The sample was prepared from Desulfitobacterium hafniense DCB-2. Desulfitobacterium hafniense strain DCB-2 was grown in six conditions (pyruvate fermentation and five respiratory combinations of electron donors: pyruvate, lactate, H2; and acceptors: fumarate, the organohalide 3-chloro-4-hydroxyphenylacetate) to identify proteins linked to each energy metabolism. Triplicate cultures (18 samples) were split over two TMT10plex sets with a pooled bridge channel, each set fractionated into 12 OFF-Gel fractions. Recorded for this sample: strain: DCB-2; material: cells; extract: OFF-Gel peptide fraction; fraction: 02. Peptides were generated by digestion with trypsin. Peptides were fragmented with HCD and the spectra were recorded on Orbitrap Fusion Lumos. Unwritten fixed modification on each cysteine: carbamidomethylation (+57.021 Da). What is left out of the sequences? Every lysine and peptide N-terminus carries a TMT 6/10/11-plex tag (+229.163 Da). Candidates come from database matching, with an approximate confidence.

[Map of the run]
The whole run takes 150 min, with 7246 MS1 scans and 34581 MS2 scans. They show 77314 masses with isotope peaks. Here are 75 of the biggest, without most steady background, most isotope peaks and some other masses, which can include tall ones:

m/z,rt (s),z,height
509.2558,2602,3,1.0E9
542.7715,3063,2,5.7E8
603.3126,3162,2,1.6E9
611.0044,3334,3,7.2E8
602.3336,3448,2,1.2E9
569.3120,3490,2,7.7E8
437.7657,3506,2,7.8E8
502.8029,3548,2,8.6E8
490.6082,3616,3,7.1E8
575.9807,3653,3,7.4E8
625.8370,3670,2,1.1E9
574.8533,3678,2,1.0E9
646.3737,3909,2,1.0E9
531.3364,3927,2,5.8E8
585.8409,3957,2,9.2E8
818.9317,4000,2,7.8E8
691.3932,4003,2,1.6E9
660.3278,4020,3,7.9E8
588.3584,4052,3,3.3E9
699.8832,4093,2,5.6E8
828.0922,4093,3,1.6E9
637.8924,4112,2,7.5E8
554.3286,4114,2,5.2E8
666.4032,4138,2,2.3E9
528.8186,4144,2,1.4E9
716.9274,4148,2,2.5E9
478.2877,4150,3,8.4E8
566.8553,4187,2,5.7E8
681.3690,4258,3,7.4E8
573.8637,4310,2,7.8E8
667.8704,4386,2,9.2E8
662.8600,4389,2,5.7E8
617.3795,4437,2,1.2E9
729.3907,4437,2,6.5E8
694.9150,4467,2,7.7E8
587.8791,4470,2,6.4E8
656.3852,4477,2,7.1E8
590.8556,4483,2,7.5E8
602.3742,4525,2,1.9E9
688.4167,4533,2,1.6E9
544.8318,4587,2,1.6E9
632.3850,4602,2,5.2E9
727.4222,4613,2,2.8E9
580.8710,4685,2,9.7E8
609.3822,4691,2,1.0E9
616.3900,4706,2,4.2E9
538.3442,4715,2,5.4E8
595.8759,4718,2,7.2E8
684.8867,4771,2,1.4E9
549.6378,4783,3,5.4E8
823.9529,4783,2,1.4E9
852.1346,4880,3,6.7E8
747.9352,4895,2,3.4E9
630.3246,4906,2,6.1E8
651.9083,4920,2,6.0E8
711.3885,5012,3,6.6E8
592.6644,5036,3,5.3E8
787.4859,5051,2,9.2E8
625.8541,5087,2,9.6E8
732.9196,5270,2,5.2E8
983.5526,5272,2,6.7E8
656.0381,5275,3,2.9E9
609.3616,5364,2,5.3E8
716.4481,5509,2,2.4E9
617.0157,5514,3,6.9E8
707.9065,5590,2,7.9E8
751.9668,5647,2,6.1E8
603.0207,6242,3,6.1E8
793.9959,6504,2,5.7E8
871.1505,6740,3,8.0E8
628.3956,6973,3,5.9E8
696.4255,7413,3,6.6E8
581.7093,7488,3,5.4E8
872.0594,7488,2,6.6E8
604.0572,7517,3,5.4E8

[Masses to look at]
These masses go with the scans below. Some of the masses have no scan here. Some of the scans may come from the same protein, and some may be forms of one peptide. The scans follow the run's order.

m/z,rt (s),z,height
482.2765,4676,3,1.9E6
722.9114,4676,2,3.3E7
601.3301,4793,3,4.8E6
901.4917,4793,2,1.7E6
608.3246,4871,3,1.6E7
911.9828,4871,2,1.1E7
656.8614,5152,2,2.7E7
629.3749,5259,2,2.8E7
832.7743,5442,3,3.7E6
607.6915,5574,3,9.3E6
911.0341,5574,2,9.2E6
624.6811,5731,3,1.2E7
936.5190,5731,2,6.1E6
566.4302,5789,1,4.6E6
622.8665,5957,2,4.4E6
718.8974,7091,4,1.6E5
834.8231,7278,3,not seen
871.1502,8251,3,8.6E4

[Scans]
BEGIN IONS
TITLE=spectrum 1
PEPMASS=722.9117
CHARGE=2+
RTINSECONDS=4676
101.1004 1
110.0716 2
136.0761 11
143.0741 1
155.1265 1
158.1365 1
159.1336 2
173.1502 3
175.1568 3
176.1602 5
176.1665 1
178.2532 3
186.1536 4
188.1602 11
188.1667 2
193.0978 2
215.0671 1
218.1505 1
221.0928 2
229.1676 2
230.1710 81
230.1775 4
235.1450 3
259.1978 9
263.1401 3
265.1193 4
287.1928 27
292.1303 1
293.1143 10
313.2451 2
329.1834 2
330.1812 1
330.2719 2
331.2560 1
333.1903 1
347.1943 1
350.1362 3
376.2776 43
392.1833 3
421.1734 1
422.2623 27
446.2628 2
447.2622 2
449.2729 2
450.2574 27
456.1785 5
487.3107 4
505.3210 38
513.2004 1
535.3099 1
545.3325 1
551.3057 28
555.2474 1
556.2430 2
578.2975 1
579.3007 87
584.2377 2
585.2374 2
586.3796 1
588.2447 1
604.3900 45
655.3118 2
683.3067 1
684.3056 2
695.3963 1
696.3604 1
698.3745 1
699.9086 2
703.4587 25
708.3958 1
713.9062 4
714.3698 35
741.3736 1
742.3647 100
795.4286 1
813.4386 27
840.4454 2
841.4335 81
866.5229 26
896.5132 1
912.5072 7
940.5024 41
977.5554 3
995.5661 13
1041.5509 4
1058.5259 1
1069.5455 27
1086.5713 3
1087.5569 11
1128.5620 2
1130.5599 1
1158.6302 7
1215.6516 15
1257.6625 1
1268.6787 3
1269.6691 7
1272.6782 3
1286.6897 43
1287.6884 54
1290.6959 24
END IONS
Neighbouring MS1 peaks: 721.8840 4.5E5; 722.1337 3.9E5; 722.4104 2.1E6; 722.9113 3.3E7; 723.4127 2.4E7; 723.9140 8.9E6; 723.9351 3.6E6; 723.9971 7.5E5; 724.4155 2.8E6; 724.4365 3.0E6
Peak annotations:
136.0761  imm(Y)
230.1710  intact tag
235.1450  internal YV-CO
259.1978  a1
263.1401  internal YV
265.1193  internal YE-CO
287.1928  b1
293.1143  internal YE
376.2776  y1
392.1833  internal EYV
422.2623  a2
450.2574  b2
456.1785  internal YEY
487.3107  y2-H2O
505.3210  y2
551.3057  a3
555.2474  internal YEYV
579.3007  b3
586.3796  y3-H2O
604.3900  y3
703.4587  y4
713.9062  parent-H2O²⁺
714.3698  a4
742.3647  b4
813.4386  a5
841.4335  b5
866.5229  y5
912.5072  a6
940.5024  b6
977.5554  y6-H2O
995.5661  y6
1041.5509  a7
1069.5455  b7
1158.6302  y7
Candidate sequences:
1) GYEYVVEK (99%)
Protein: UDP-N-acetylglucosamine 1-carboxyvinyltransferase (murA, B8FZ31)

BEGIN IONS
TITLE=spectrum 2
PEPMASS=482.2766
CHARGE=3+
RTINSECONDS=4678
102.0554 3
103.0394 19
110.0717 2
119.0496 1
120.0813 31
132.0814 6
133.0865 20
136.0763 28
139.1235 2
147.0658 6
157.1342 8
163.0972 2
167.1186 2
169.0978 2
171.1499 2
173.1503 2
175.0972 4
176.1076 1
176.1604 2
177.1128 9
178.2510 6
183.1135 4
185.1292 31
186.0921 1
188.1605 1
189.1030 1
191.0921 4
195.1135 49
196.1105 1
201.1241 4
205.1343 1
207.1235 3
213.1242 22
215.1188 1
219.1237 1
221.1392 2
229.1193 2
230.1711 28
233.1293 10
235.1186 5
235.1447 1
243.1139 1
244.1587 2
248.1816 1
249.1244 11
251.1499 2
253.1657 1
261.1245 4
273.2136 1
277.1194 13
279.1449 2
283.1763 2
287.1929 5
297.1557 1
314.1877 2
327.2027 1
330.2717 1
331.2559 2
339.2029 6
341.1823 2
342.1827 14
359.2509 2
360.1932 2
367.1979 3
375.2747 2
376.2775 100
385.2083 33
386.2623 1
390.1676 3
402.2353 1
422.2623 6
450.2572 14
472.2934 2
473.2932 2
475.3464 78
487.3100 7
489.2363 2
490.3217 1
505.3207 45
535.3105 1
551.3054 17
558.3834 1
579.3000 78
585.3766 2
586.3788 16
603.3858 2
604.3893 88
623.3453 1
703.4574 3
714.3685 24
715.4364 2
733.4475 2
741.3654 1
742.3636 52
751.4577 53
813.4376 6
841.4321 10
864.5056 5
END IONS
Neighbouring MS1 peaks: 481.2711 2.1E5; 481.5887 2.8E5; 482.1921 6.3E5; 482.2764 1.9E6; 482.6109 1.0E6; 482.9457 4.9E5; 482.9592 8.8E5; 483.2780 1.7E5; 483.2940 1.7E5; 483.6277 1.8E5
The same neutral mass as scan 1, at another charge and at about the same time. Recurring here: scan 1's b2, b3, b4, b5, y1, y2, y3 and y4.
Peak annotations:
102.0554  imm(E)
136.0763  imm(Y)
201.1241  internal VE-CO
229.1193  internal VE
230.1711  intact tag
244.1587  y2-H2O²⁺
253.1657  y2²⁺
287.1929  b1
359.2509  y1-NH3
376.2775  y1
422.2623  a2
450.2572  b2
487.3100  y2-H2O
505.3207  y2
551.3054  a3
579.3000  b3
586.3788  y3-H2O
604.3893  y3
703.4574  y4
714.3685  a4
742.3636  b4
813.4376  a5
841.4321  b5
Candidate sequences:
1) GYEYVVEK (99%)
Protein: UDP-N-acetylglucosamine 1-carboxyvinyltransferase (murA, B8FZ31)

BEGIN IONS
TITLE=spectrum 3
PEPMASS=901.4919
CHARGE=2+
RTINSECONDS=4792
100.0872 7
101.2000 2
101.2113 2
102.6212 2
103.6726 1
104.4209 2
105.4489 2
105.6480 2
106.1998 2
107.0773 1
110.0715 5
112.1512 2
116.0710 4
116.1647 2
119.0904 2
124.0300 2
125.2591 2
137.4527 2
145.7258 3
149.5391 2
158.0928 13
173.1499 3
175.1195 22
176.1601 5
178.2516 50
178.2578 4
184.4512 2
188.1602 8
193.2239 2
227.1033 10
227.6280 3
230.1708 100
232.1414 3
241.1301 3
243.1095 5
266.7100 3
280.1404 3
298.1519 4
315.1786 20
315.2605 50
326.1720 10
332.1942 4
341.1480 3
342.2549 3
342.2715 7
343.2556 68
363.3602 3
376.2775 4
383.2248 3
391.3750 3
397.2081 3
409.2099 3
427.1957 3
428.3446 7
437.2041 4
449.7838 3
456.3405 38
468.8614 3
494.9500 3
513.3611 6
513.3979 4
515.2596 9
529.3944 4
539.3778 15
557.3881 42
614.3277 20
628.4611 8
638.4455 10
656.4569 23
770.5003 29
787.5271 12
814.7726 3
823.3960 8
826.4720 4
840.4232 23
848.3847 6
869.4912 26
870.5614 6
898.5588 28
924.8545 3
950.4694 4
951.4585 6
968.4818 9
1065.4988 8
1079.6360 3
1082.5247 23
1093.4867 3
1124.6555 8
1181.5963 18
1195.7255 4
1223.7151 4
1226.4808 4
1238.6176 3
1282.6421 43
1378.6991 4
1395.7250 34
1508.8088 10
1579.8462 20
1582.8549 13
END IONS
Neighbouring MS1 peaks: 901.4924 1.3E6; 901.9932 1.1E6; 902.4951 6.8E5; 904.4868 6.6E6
Peak annotations:
158.0928  y1-NH3
175.1195  y1
230.1708  intact tag
315.1786  y3-CH4SO
315.2605  a1
326.1720  internal PEV
343.2556  b1
397.2081  internal PEVA
428.3446  a2
456.3405  b2
515.2596  y5-CH4SO
529.3944  a3
539.3778  b3-H2O
557.3881  b3
614.3277  y6-CH4SO
628.4611  a4
638.4455  b4-H2O
656.4569  b4
770.5003  b5
840.4232  y8-CH4SO
869.4912  parent-CH4SO²⁺
870.5614  a6
898.5588  b6
968.4818  y9-CH4SO
1082.5247  y10-CH4SO
1124.6555  b8
1181.5963  y11-CH4SO
1195.7255  a9
1223.7151  b9
1282.6421  y12-CH4SO
1395.7250  y13-CH4SO
Candidate sequences:
1) IITVNQPEVAEGM(+15.99)R (90%)
Protein: Ribonuclease, Rne/Rng family (Dhaf_4339, B8FUS4)

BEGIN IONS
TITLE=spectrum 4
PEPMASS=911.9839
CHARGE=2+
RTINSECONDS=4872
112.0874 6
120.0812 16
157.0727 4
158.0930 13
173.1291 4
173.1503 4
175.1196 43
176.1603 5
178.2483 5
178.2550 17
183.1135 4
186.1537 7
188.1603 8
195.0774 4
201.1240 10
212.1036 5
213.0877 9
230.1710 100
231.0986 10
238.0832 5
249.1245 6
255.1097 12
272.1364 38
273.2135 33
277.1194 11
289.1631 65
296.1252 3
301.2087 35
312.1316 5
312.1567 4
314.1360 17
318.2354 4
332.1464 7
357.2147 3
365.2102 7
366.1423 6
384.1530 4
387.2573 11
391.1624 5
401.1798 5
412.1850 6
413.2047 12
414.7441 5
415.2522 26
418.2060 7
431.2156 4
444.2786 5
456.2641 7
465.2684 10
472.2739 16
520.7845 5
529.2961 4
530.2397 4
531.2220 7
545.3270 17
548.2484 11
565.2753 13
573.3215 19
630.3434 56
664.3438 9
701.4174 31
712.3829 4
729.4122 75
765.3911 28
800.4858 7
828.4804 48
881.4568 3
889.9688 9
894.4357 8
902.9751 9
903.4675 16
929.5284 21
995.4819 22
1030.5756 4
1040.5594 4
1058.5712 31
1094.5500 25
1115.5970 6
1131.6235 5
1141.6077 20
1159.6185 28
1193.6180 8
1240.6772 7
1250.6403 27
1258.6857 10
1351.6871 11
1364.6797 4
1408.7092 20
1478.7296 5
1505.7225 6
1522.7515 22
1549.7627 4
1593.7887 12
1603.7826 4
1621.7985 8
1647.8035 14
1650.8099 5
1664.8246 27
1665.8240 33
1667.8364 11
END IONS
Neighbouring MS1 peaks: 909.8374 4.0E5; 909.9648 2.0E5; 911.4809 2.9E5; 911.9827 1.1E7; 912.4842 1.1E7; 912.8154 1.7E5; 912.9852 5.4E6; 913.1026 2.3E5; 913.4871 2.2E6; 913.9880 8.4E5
Peak annotations:
112.0874  imm(R-NH3)
120.0812  imm(F)
158.0930  y1-NH3
173.1291  internal VT-CO
175.1196  y1
183.1135  internal VT-H2O
201.1240  internal VT
213.0877  internal TE-H2O
230.1710  intact tag
231.0986  internal TE
249.1245  internal FE-CO
272.1364  y2-NH3
273.2135  a1
277.1194  internal FE
289.1631  y2
301.2087  b1
314.1360  internal TET-H2O
332.1464  internal TET
357.2147  internal TGVV
387.2573  a2
391.1624  internal FEN
401.1798  y3-NH3
415.2522  b2
418.2060  y3
431.2156  internal VTET
444.2786  a3
472.2739  b3
545.3270  a4
548.2484  y4-NH3
565.2753  y4
573.3215  b4
630.3434  b5
664.3438  y5
701.4174  a6
712.3829  b6-NH3
729.4122  b6
765.3911  y6
800.4858  a7
828.4804  b7
894.4357  y7
902.9751  parent-H2O²⁺
903.4675  parent-NH3²⁺
929.5284  b8
995.4819  y8
1030.5756  a9
1040.5594  b9-H2O
1058.5712  b9
1094.5500  y9
1131.6235  a10
1141.6077  b10-H2O
1159.6185  b10
1193.6180  y10
1240.6772  b11-H2O
1250.6403  y11
1258.6857  b11
1351.6871  y12
1408.7092  y13
1505.7225  y14-NH3
1522.7515  y14
Candidate sequences:
1) ANGTGVVTETVFENR (99%)
Protein: UDP-N-acetylglucosamine 1-carboxyvinyltransferase (murA, B8FZ31)

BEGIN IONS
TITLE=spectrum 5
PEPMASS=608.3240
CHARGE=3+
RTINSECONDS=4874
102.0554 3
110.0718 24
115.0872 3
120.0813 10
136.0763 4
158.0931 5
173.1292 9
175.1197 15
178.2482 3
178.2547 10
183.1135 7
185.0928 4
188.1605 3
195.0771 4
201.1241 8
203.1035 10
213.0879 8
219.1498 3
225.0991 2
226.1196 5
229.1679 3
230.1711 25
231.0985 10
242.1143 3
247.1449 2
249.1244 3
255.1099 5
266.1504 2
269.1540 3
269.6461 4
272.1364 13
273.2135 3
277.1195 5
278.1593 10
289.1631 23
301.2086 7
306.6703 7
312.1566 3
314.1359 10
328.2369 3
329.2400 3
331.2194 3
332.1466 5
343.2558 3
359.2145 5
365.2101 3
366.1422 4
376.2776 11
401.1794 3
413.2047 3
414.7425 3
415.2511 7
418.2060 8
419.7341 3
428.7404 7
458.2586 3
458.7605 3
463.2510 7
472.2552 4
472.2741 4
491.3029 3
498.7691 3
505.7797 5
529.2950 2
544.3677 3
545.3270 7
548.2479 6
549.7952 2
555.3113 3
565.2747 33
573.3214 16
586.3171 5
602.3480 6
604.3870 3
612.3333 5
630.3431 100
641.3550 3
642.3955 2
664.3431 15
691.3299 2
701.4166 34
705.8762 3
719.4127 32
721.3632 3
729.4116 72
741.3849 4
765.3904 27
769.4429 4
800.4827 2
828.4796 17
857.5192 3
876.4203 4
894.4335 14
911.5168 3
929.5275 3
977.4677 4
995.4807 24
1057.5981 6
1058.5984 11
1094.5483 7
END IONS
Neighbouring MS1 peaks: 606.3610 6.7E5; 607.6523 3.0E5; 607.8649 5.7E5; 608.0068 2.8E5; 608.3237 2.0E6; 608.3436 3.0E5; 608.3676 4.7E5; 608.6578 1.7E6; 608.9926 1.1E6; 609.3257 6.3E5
Same neutral mass as scan 4, at another charge and at about the same time. Recurring here: that scan's y2, y3, y4, y5, y6, y7, y8 and y9.
Peak annotations:
102.0554  imm(E)
120.0813  imm(F)
158.0931  y1-NH3
173.1292  internal VT-CO
175.1197  y1
183.1135  internal VT-H2O
201.1241  internal VT
203.1035  internal TE-CO
213.0879  internal TE-H2O
219.1498  internal VF-CO
230.1711  intact tag
231.0985  internal TE
247.1449  internal VF
249.1244  internal FE-CO
272.1364  y2-NH3
273.2135  a1
277.1195  internal FE
289.1631  y2
301.2086  b1
314.1359  internal TET-H2O
332.1466  internal TET
401.1794  y3-NH3
415.2511  b2
418.2060  y3
472.2741  b3
545.3270  a4
548.2479  y4-NH3
555.3113  b4-H2O
565.2747  y4
573.3214  b4
602.3480  a5
612.3333  b5-H2O
630.3431  b5
664.3431  y5
701.4166  a6
729.4116  b6
765.3904  y6
800.4827  a7
828.4796  b7
876.4203  y7-H2O
894.4335  y7
911.5168  b8-H2O
929.5275  b8
977.4677  y8-H2O
995.4807  y8
1094.5483  y9
Candidate sequences:
1) ANGTGVVTETVFENR (99%)
Protein: UDP-N-acetylglucosamine 1-carboxyvinyltransferase (murA, B8FZ31)

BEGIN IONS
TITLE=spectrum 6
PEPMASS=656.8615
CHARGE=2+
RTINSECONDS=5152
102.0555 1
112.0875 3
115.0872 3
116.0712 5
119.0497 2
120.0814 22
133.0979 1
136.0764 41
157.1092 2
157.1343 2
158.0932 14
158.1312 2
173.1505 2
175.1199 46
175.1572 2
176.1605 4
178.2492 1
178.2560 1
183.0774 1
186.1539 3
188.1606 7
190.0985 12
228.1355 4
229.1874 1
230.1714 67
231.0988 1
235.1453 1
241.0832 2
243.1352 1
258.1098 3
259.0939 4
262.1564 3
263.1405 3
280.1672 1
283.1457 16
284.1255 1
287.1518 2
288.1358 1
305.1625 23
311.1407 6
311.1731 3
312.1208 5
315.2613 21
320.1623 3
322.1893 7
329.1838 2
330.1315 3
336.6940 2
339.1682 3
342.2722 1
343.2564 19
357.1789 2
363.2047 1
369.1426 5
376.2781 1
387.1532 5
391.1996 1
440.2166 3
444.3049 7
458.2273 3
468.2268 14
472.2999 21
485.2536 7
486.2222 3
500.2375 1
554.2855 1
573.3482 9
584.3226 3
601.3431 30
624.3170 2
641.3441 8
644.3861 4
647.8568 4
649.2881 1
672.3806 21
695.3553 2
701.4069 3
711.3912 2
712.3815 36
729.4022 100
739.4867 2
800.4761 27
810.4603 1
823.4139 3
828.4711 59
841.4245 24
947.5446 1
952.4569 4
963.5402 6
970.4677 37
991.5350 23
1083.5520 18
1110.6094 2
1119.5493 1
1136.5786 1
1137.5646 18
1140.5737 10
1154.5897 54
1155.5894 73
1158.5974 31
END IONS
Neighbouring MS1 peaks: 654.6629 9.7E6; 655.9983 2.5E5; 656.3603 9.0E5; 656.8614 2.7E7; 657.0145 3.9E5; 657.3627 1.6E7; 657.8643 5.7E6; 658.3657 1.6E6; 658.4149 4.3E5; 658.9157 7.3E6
Peak annotations:
102.0555  imm(E)
112.0875  imm(R-NH3)
120.0814  imm(F)
136.0764  imm(Y)
157.1092  y1-H2O
158.0932  y1-NH3
175.1199  y1
228.1355  internal AGV
230.1714  intact tag
231.0988  internal EE-CO
235.1453  internal VY-CO
241.0832  internal EE-H2O
258.1098  internal EAG
259.0939  internal EE
263.1405  internal VY
283.1457  internal YF-CO
305.1625  y2-NH3
311.1407  internal YF
312.1208  internal EEA-H2O
315.2613  a1
320.1623  internal GVY
322.1893  y2
330.1315  internal EEA
343.2564  b1
357.1789  internal EAGV
387.1532  internal EEAG
391.1996  internal AGVY
444.3049  a2
468.2268  y3-NH3
472.2999  b2
485.2536  y3
573.3482  a3
584.3226  y4
601.3431  b3
624.3170  y5-NH3
641.3441  y5
644.3861  a4
647.8568  parent-H2O²⁺
672.3806  b4
695.3553  y6-NH3
701.4069  a5
711.3912  b5-H2O
712.3815  y6
729.4022  b5
800.4761  a6
810.4603  b6-H2O
823.4139  y7-H2O
828.4711  b6
841.4245  y7
952.4569  y8-H2O
963.5402  a7
970.4677  y8
991.5350  b7
Candidate sequences:
1) IEEAGVYFR (99%)
Protein: UDP-N-acetylglucosamine 1-carboxyvinyltransferase (murA, B8FZ31)

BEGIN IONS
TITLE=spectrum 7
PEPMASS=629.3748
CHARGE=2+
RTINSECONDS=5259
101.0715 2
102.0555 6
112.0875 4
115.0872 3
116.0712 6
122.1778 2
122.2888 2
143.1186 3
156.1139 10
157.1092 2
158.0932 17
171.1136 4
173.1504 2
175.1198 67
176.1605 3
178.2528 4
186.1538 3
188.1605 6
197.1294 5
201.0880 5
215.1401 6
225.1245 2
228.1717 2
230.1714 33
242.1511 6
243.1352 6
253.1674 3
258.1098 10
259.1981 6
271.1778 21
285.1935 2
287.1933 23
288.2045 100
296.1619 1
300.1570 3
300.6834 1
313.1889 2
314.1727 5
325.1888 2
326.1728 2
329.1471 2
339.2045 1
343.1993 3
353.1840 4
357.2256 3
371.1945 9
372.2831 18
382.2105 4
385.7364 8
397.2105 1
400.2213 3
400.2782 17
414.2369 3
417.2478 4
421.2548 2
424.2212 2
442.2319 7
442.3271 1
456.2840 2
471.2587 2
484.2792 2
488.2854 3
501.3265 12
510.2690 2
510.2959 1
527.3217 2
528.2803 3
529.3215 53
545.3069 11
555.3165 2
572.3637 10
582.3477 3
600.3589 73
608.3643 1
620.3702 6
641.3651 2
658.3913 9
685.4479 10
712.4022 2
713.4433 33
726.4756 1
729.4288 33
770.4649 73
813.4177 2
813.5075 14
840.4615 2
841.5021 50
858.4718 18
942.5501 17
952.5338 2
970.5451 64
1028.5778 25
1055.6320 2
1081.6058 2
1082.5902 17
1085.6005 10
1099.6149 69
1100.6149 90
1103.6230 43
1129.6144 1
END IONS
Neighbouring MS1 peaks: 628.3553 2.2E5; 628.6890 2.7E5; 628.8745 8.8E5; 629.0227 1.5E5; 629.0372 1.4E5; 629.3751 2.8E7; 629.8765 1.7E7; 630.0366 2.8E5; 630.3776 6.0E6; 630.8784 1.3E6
Peak annotations:
102.0555  imm(E)
112.0875  imm(R-NH3)
143.1186  internal LG-CO
157.1092  y1-H2O
158.0932  y1-NH3
171.1136  internal LG
175.1198  y1
201.0880  internal EA
215.1401  internal LE-CO
225.1245  internal LE-H2O
230.1714  intact tag
242.1511  internal ALG
243.1352  internal LE
258.1098  internal GAE
259.1981  a1
271.1778  y2-NH3
287.1933  b1
288.2045  y2
296.1619  internal LEA-H2O
313.1889  internal ALGA
314.1727  internal LEA
371.1945  internal EALG
372.2831  a2
400.2213  y3-NH3
400.2782  b2
417.2478  y3
471.2587  y4-NH3
488.2854  y4
501.3265  a3
528.2803  y5-NH3
529.3215  b3
545.3069  y5
572.3637  a4
582.3477  b4-H2O
600.3589  b4
620.3702  parent-H2O²⁺
641.3651  y6-NH3
658.3913  y6
685.4479  a5
712.4022  y7-NH3
713.4433  b5
729.4288  y7
770.4649  b6
813.5075  a7
840.4615  y8-H2O
841.5021  b7
858.4718  y8
942.5501  a8
952.5338  b8-H2O
970.5451  b8
Candidate sequences:
1) GLEALGAEIR (99%)
Protein: UDP-N-acetylglucosamine 1-carboxyvinyltransferase (murA, B8FZ31)

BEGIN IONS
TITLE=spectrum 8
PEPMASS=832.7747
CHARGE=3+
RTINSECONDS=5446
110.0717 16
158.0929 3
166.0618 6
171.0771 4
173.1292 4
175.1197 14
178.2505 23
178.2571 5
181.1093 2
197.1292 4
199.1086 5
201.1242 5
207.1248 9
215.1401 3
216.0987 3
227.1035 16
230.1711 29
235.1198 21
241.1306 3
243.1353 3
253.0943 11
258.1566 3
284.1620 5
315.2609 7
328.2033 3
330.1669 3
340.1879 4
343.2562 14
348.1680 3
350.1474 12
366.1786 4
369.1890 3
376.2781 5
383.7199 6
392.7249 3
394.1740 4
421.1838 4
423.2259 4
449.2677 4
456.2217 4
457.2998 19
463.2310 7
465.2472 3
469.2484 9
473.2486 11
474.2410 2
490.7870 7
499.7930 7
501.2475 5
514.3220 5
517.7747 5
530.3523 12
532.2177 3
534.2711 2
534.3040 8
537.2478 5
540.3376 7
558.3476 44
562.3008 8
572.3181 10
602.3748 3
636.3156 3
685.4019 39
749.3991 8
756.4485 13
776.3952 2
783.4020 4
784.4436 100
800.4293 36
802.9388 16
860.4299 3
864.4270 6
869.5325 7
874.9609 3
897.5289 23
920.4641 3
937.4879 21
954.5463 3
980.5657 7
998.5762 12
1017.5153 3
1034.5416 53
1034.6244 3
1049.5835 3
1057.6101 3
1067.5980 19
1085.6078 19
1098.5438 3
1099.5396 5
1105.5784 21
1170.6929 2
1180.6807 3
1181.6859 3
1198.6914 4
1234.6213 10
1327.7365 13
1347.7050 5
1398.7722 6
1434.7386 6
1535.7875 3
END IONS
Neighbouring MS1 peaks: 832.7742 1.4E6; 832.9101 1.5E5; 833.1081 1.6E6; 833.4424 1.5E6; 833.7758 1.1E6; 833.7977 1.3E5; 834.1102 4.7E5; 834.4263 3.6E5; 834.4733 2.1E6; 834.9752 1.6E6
Peak annotations:
110.0717  imm(H)
158.0929  y1-NH3
175.1197  y1
230.1711  intact tag
258.1566  y2-CH4SO
315.2609  a1
330.1669  internal SLE
340.1879  internal PEI
343.2562  b1
350.1474  internal PHD
366.1786  internal HDL
421.1838  internal APHD
457.2998  b2
463.2310  internal PHDL
465.2472  internal HDLV
469.2484  y8-CH4SO²⁺
473.2486  y4-CH4SO
501.2475  y8²⁺
530.3523  a3
537.2478  y4
540.3376  b3-H2O
558.3476  b3
562.3008  internal PHDLV
572.3181  y5-CH4SO
636.3156  y5
685.4019  y6-CH4SO
749.3991  y6
756.4485  a5
784.4436  b5
800.4293  y7-CH4SO
864.4270  y7
869.5325  a6
897.5289  b6
937.4879  y8-CH4SO
980.5657  b7-H2O
998.5762  b7
1034.5416  y9-CH4SO
1057.6101  a8
1067.5980  b8-H2O
1085.6078  b8
1098.5438  y9
1105.5784  y10-CH4SO
1170.6929  a9
1180.6807  b9-H2O
1181.6859  b9-H2O M+1
1198.6914  b9
1234.6213  y11-CH4SO
1327.7365  b10
1347.7050  y12-CH4SO
1398.7722  b11
1434.7386  y13-CH4SO
1535.7875  y14-CH4SO
Candidate sequences:
1) INTPEITSLEAPHDLVSQM(+15.99)R (99%)
Protein: UDP-N-acetylglucosamine 1-carboxyvinyltransferase (murA, B8FZ31)

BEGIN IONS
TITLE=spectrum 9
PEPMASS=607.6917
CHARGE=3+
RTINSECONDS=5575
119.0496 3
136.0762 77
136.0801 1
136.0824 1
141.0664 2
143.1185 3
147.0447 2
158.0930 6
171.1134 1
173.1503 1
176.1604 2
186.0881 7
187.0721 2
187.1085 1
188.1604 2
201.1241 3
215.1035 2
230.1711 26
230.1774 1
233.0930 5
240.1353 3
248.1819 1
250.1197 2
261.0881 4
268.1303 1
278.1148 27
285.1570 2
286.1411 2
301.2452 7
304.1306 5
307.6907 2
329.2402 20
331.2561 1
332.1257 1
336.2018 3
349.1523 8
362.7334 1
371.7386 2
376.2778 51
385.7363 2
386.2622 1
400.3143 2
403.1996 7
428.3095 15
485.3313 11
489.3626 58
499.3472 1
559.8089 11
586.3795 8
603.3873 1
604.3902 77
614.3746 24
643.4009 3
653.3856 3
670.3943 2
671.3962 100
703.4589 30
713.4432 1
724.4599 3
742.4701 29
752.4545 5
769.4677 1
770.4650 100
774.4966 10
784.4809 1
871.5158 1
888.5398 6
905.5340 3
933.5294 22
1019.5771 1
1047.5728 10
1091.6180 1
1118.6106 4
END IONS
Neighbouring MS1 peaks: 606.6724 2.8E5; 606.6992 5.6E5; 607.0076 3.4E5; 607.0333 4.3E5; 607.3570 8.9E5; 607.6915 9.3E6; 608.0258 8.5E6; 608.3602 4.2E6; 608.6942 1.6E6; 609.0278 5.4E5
Peak annotations:
136.0762  imm(Y)
143.1185  internal AV-CO
158.0930  internal NA-CO
171.1134  internal AV
186.0881  internal NA
187.0721  internal GE
187.1085  internal VD-CO
215.1035  internal VD
230.1711  intact tag
250.1197  internal YN-CO
268.1303  internal VGE-H2O
278.1148  internal YN
285.1570  internal NAV
286.1411  internal VGE
301.2452  a1
329.2402  b1
349.1523  internal YNA
376.2778  y1
400.3143  a2
428.3095  b2
485.3313  b3
489.3626  y2
586.3795  y3-H2O
604.3902  y3
614.3746  b4
643.4009  a5
653.3856  b5-H2O
671.3962  b5
703.4589  y4
742.4701  a6
752.4545  b6-H2O
770.4650  b6
774.4966  y5
871.5158  y6-NH3
888.5398  y6
905.5340  a7
933.5294  b7
1019.5771  a8
1047.5728  b8
1118.6106  b9
Candidate sequences:
1) VVGEGVYNAVDIK (99%)
Protein: UDP-N-acetylglucosamine 1-carboxyvinyltransferase (murA, B8FZ31)

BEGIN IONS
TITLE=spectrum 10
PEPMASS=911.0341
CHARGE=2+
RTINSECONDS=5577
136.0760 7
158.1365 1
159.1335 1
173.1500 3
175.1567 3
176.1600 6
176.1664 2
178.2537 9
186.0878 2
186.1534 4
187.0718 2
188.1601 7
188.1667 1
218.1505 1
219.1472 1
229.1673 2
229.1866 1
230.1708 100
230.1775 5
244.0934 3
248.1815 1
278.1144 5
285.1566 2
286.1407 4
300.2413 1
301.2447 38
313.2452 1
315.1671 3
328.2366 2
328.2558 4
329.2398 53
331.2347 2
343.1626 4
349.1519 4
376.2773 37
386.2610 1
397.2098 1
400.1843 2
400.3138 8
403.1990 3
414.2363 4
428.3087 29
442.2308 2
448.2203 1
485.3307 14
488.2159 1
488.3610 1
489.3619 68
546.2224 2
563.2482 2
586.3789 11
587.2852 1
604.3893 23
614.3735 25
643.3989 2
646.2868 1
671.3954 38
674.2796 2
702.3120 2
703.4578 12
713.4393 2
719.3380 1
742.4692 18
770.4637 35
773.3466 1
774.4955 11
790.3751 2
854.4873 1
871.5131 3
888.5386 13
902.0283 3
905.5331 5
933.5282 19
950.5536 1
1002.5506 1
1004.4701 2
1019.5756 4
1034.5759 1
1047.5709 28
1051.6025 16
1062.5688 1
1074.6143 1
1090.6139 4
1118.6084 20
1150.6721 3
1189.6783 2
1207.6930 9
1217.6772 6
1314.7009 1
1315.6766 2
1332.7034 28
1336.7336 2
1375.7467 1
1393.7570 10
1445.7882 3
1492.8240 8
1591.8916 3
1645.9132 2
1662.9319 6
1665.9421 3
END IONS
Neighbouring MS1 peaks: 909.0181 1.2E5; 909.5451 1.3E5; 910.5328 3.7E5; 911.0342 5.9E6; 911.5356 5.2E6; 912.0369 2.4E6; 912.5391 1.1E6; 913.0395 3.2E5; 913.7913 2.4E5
The same neutral mass as scan 9, in a different charge state and at about the same time. Shared peaks include that scan's b8, b9, y1, y2, y3, y4, y5 and y6.
Peak annotations:
136.0760  imm(Y)
186.0878  internal NA
187.0718  internal GE
230.1708  intact tag
244.0934  internal GEG
278.1144  internal YN
285.1566  internal NAV
286.1407  internal VGE
301.2447  a1
329.2398  b1
343.1626  internal VGEG
349.1519  internal YNA
376.2773  y1
400.1843  internal NAVD
400.3138  a2
428.3087  b2
448.2203  internal VYNA
485.3307  b3
489.3619  y2
586.3789  y3-H2O
604.3893  y3
614.3735  b4
643.3989  a5
671.3954  b5
703.4578  y4
742.4692  a6
770.4637  b6
774.4955  y5
871.5131  y6-NH3
888.5386  y6
902.0283  parent-H2O²⁺
905.5331  a7
933.5282  b7
1019.5756  a8
1034.5759  y7-NH3
1047.5709  b8
1051.6025  y7
1090.6139  a9
1118.6084  b9
1150.6721  y8
1189.6783  y9-H2O
1207.6930  y9
1217.6772  b10
1314.7009  b11-H2O
1315.6766  b11-NH3
1332.7034  b11
1336.7336  y10
1375.7467  y11-H2O
1393.7570  y11
1445.7882  b12
1492.8240  y12
Candidate sequences:
1) VVGEGVYNAVDIK (99%)
Protein: UDP-N-acetylglucosamine 1-carboxyvinyltransferase (murA, B8FZ31)

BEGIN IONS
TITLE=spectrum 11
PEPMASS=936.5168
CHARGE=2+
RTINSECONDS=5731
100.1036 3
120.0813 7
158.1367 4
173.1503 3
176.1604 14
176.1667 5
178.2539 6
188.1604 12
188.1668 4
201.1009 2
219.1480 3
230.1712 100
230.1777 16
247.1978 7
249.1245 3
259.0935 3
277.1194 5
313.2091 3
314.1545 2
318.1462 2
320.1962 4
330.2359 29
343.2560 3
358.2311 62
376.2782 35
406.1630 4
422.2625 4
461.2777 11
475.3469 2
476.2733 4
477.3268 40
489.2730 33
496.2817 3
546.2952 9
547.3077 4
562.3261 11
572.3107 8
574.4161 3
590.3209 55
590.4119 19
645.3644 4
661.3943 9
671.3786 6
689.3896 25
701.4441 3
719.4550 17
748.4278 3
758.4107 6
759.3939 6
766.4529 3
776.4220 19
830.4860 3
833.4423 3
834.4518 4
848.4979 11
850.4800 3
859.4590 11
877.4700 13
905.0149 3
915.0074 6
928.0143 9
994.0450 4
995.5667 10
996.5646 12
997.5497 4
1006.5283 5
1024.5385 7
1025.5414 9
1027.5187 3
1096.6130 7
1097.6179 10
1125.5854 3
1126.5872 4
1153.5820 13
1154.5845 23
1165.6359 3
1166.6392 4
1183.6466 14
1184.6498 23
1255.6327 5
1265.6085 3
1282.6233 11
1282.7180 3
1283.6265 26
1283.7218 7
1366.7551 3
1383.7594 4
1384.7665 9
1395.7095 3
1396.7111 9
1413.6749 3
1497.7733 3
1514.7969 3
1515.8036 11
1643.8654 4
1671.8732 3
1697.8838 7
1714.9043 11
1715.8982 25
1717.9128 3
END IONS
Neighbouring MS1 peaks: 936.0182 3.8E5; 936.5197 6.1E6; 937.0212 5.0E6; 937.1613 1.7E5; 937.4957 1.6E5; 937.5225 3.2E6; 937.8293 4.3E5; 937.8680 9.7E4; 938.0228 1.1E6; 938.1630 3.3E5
Peak annotations:
120.0813  imm(F)
230.1712  intact tag
249.1245  internal TF
259.0935  internal EE
277.1194  internal FE
330.2359  a1
358.2311  b1
376.2782  y1
406.1630  internal FEE
461.2777  a2
477.3268  y2
489.2730  b2
562.3261  a3
572.3107  b3-H2O
590.3209  b3
590.4119  y3
661.3943  a4
671.3786  b4-H2O
689.3896  b4
701.4441  y4-H2O
719.4550  y4
748.4278  a5
758.4107  b5-H2O
759.3939  b5-NH3
776.4220  b5
830.4860  y5-H2O
848.4979  y5
859.4590  b6-H2O
877.4700  b6
995.5667  y6
996.5646  y6 M+1
1006.5283  b7-H2O
1024.5385  b7
1025.5414  b7 M+1
1096.6130  y7
1097.6179  y7 M+1
1125.5854  a8
1126.5872  a8 M+1
1153.5820  b8
1165.6359  y8-H2O
1166.6392  y8-H2O M+1
1183.6466  y8
1265.6085  b9-NH3
1282.6233  b9
1282.7180  y9
1383.7594  y10
1395.7095  b10
1497.7733  y11-NH3
1514.7969  y11
Candidate sequences:
1) QMTVSTFEEITK (99%)
Protein: Large ribosomal subunit protein uL2 (rplB, B8G1W9)

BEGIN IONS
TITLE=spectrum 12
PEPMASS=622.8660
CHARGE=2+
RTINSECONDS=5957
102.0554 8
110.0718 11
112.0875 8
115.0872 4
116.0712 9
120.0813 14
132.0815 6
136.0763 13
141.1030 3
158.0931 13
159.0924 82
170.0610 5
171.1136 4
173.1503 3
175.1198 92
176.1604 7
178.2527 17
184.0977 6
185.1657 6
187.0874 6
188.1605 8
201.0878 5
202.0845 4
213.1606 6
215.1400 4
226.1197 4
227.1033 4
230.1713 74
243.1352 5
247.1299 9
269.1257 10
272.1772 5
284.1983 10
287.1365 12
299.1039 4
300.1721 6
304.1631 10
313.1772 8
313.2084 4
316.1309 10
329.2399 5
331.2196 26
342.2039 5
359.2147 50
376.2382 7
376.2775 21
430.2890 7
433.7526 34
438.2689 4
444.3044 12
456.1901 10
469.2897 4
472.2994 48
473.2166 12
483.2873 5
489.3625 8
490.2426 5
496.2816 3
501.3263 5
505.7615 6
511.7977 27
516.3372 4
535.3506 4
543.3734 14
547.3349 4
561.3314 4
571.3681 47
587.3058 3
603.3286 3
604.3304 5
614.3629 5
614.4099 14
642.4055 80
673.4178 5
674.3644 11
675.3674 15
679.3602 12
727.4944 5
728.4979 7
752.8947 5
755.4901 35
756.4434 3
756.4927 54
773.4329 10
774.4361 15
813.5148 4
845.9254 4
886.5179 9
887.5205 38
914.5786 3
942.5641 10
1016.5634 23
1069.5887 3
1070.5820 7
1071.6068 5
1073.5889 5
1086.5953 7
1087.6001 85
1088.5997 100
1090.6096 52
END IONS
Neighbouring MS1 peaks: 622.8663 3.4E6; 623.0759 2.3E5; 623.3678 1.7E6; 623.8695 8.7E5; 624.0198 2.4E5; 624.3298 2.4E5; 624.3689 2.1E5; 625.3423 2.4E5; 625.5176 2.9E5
Peak annotations:
102.0554  imm(E)
112.0875  imm(R-NH3)
158.0931  y1-NH3
159.0924  imm(W)
175.1198  y1
230.1713  intact tag
284.1983  internal LVA
287.1365  y2-NH3
304.1631  y2
331.2196  a1
359.2147  b1
444.3044  a2
472.2994  b2
473.2166  y3-NH3
490.2426  y3
543.3734  a3
571.3681  b3
603.3286  y4
614.4099  a4
642.4055  b4
674.3644  y5
727.4944  a5
755.4901  b5
773.4329  y6
886.5179  y7
Candidate sequences:
1) ELVALWER (99%)
Protein: Ribonuclease, Rne/Rng family (Dhaf_4339, B8FUS4)

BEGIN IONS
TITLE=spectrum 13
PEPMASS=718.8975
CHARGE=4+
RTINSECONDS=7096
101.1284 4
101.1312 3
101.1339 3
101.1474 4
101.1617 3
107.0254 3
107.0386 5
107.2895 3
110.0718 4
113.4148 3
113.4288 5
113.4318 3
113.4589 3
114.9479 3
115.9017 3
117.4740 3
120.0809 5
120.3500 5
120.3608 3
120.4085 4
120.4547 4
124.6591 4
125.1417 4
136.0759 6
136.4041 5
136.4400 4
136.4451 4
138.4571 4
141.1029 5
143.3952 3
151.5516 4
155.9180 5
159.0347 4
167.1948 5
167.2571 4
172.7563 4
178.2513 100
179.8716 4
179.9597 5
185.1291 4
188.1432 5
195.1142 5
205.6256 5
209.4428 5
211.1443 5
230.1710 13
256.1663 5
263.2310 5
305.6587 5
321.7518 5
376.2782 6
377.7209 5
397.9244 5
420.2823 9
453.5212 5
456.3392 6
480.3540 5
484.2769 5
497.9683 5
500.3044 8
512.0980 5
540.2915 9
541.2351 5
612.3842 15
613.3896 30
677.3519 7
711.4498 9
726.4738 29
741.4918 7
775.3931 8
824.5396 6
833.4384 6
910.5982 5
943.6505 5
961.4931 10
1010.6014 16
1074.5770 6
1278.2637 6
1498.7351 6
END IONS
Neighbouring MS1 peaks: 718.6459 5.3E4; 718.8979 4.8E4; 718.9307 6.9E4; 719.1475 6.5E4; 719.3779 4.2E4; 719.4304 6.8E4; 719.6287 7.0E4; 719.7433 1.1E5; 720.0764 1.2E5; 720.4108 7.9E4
Peak annotations:
110.0718  imm(H)
230.1710  intact tag
256.1663  internal AAL
500.3044  b4
540.2915  y4
613.3896  b5
677.3519  y5
726.4738  b6
833.4384  y7
910.5982  b8
961.4931  y8
1074.5770  y9
Candidate sequences:
1) AGAALILAALTADGETEIQGVHHIDR via the M+1 peak (90%)
Protein: UDP-N-acetylglucosamine 1-carboxyvinyltransferase (murA, B8FZ31)

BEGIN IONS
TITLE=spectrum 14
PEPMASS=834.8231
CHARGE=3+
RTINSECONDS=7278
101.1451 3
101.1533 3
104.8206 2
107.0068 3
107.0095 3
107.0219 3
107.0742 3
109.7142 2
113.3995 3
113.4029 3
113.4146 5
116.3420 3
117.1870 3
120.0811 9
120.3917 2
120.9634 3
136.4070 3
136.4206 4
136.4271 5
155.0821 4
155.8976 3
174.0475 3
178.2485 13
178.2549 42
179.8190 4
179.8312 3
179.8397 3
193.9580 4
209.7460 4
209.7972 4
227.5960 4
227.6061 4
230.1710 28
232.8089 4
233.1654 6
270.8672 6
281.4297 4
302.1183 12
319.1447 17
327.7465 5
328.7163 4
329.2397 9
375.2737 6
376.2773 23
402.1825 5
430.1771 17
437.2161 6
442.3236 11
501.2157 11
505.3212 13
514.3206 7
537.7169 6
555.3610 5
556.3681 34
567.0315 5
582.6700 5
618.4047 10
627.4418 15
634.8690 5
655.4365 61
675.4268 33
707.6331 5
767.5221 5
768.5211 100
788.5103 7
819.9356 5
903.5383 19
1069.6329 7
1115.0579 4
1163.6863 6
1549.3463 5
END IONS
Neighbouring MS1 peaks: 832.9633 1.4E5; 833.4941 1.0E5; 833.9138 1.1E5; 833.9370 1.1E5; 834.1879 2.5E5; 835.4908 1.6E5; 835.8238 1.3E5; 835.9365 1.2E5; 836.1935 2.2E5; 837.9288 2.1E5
Peak annotations:
120.0811  imm(F)
155.0821  internal PG
230.1710  intact tag
302.1183  internal PGM(+15.99)
329.2397  b1
376.2773  y1
430.1771  internal PGM(+15.99)Q
442.3236  b2
501.2157  internal PGM(+15.99)QA
505.3212  y2
556.3681  b3
618.4047  y3
627.4418  a4
655.4365  b4
675.4268  y4
768.5211  b5
788.5103  y5
903.5383  y6
1069.6329  b8
1163.6863  y8
Candidate sequences:
1) VINVLPGM(+15.99)QAAFIDIGLEK (99%)
Protein: Ribonuclease, Rne/Rng family (Dhaf_4339, B8FUS4)

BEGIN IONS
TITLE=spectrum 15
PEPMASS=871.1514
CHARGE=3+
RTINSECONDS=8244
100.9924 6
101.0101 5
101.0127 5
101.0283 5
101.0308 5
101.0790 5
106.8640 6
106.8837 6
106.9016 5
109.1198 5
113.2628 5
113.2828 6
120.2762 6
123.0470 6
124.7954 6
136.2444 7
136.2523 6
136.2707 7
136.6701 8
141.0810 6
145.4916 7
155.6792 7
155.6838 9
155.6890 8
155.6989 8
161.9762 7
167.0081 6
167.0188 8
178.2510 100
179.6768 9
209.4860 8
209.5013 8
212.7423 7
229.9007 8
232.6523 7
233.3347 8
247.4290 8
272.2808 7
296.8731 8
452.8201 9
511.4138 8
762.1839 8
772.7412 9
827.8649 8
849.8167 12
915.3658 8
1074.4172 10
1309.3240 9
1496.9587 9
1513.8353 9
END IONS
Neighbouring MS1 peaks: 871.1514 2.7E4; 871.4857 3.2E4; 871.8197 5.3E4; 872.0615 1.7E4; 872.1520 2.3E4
Peak annotations: -
Candidate sequences: unknown

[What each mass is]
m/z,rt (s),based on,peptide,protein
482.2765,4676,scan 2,GYEYVVEK,murA
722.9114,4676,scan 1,GYEYVVEK,murA
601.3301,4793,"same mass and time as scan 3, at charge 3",IITVNQPEVAEGM(+15.99)R,"Ribonuclease, Rne/Rng family (B8FUS4)"
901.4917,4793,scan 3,IITVNQPEVAEGM(+15.99)R,"Ribonuclease, Rne/Rng family (B8FUS4)"
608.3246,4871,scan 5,ANGTGVVTETVFENR,murA
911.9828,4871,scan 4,ANGTGVVTETVFENR,murA
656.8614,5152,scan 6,IEEAGVYFR,murA
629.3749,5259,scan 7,GLEALGAEIR,murA
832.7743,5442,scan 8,INTPEITSLEAPHDLVSQM(+15.99)R,murA
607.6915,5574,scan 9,VVGEGVYNAVDIK,murA
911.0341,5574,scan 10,VVGEGVYNAVDIK,murA
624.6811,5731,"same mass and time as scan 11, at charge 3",QMTVSTFEEITK,rplB
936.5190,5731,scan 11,QMTVSTFEEITK,rplB
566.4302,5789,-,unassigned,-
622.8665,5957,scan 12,ELVALWER,"Ribonuclease, Rne/Rng family (B8FUS4)"
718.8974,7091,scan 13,AGAALILAALTADGETEIQGVHHIDR via the M+1 peak,murA
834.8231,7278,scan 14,VINVLPGM(+15.99)QAAFIDIGLEK,"Ribonuclease, Rne/Rng family (B8FUS4)"
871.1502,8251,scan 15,unassigned,-

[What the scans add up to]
- Scans 1, 2, 4, 5, 6, 7, 8, 9, 10 and 13: 7 peptides of UDP-N-acetylglucosamine 1-carboxyvinyltransferase (murA, B8FZ31). These scans cover residues 73-92, 129-138, 266-274, 282-294, 316-330 and 371-404 of its 416 residues.
- Scans 3, 12 and 14: 3 peptides of Ribonuclease, Rne/Rng family (Dhaf_4339, B8FUS4). These scans cover residues 45-63, 186-193 and 228-241 of its 411 residues.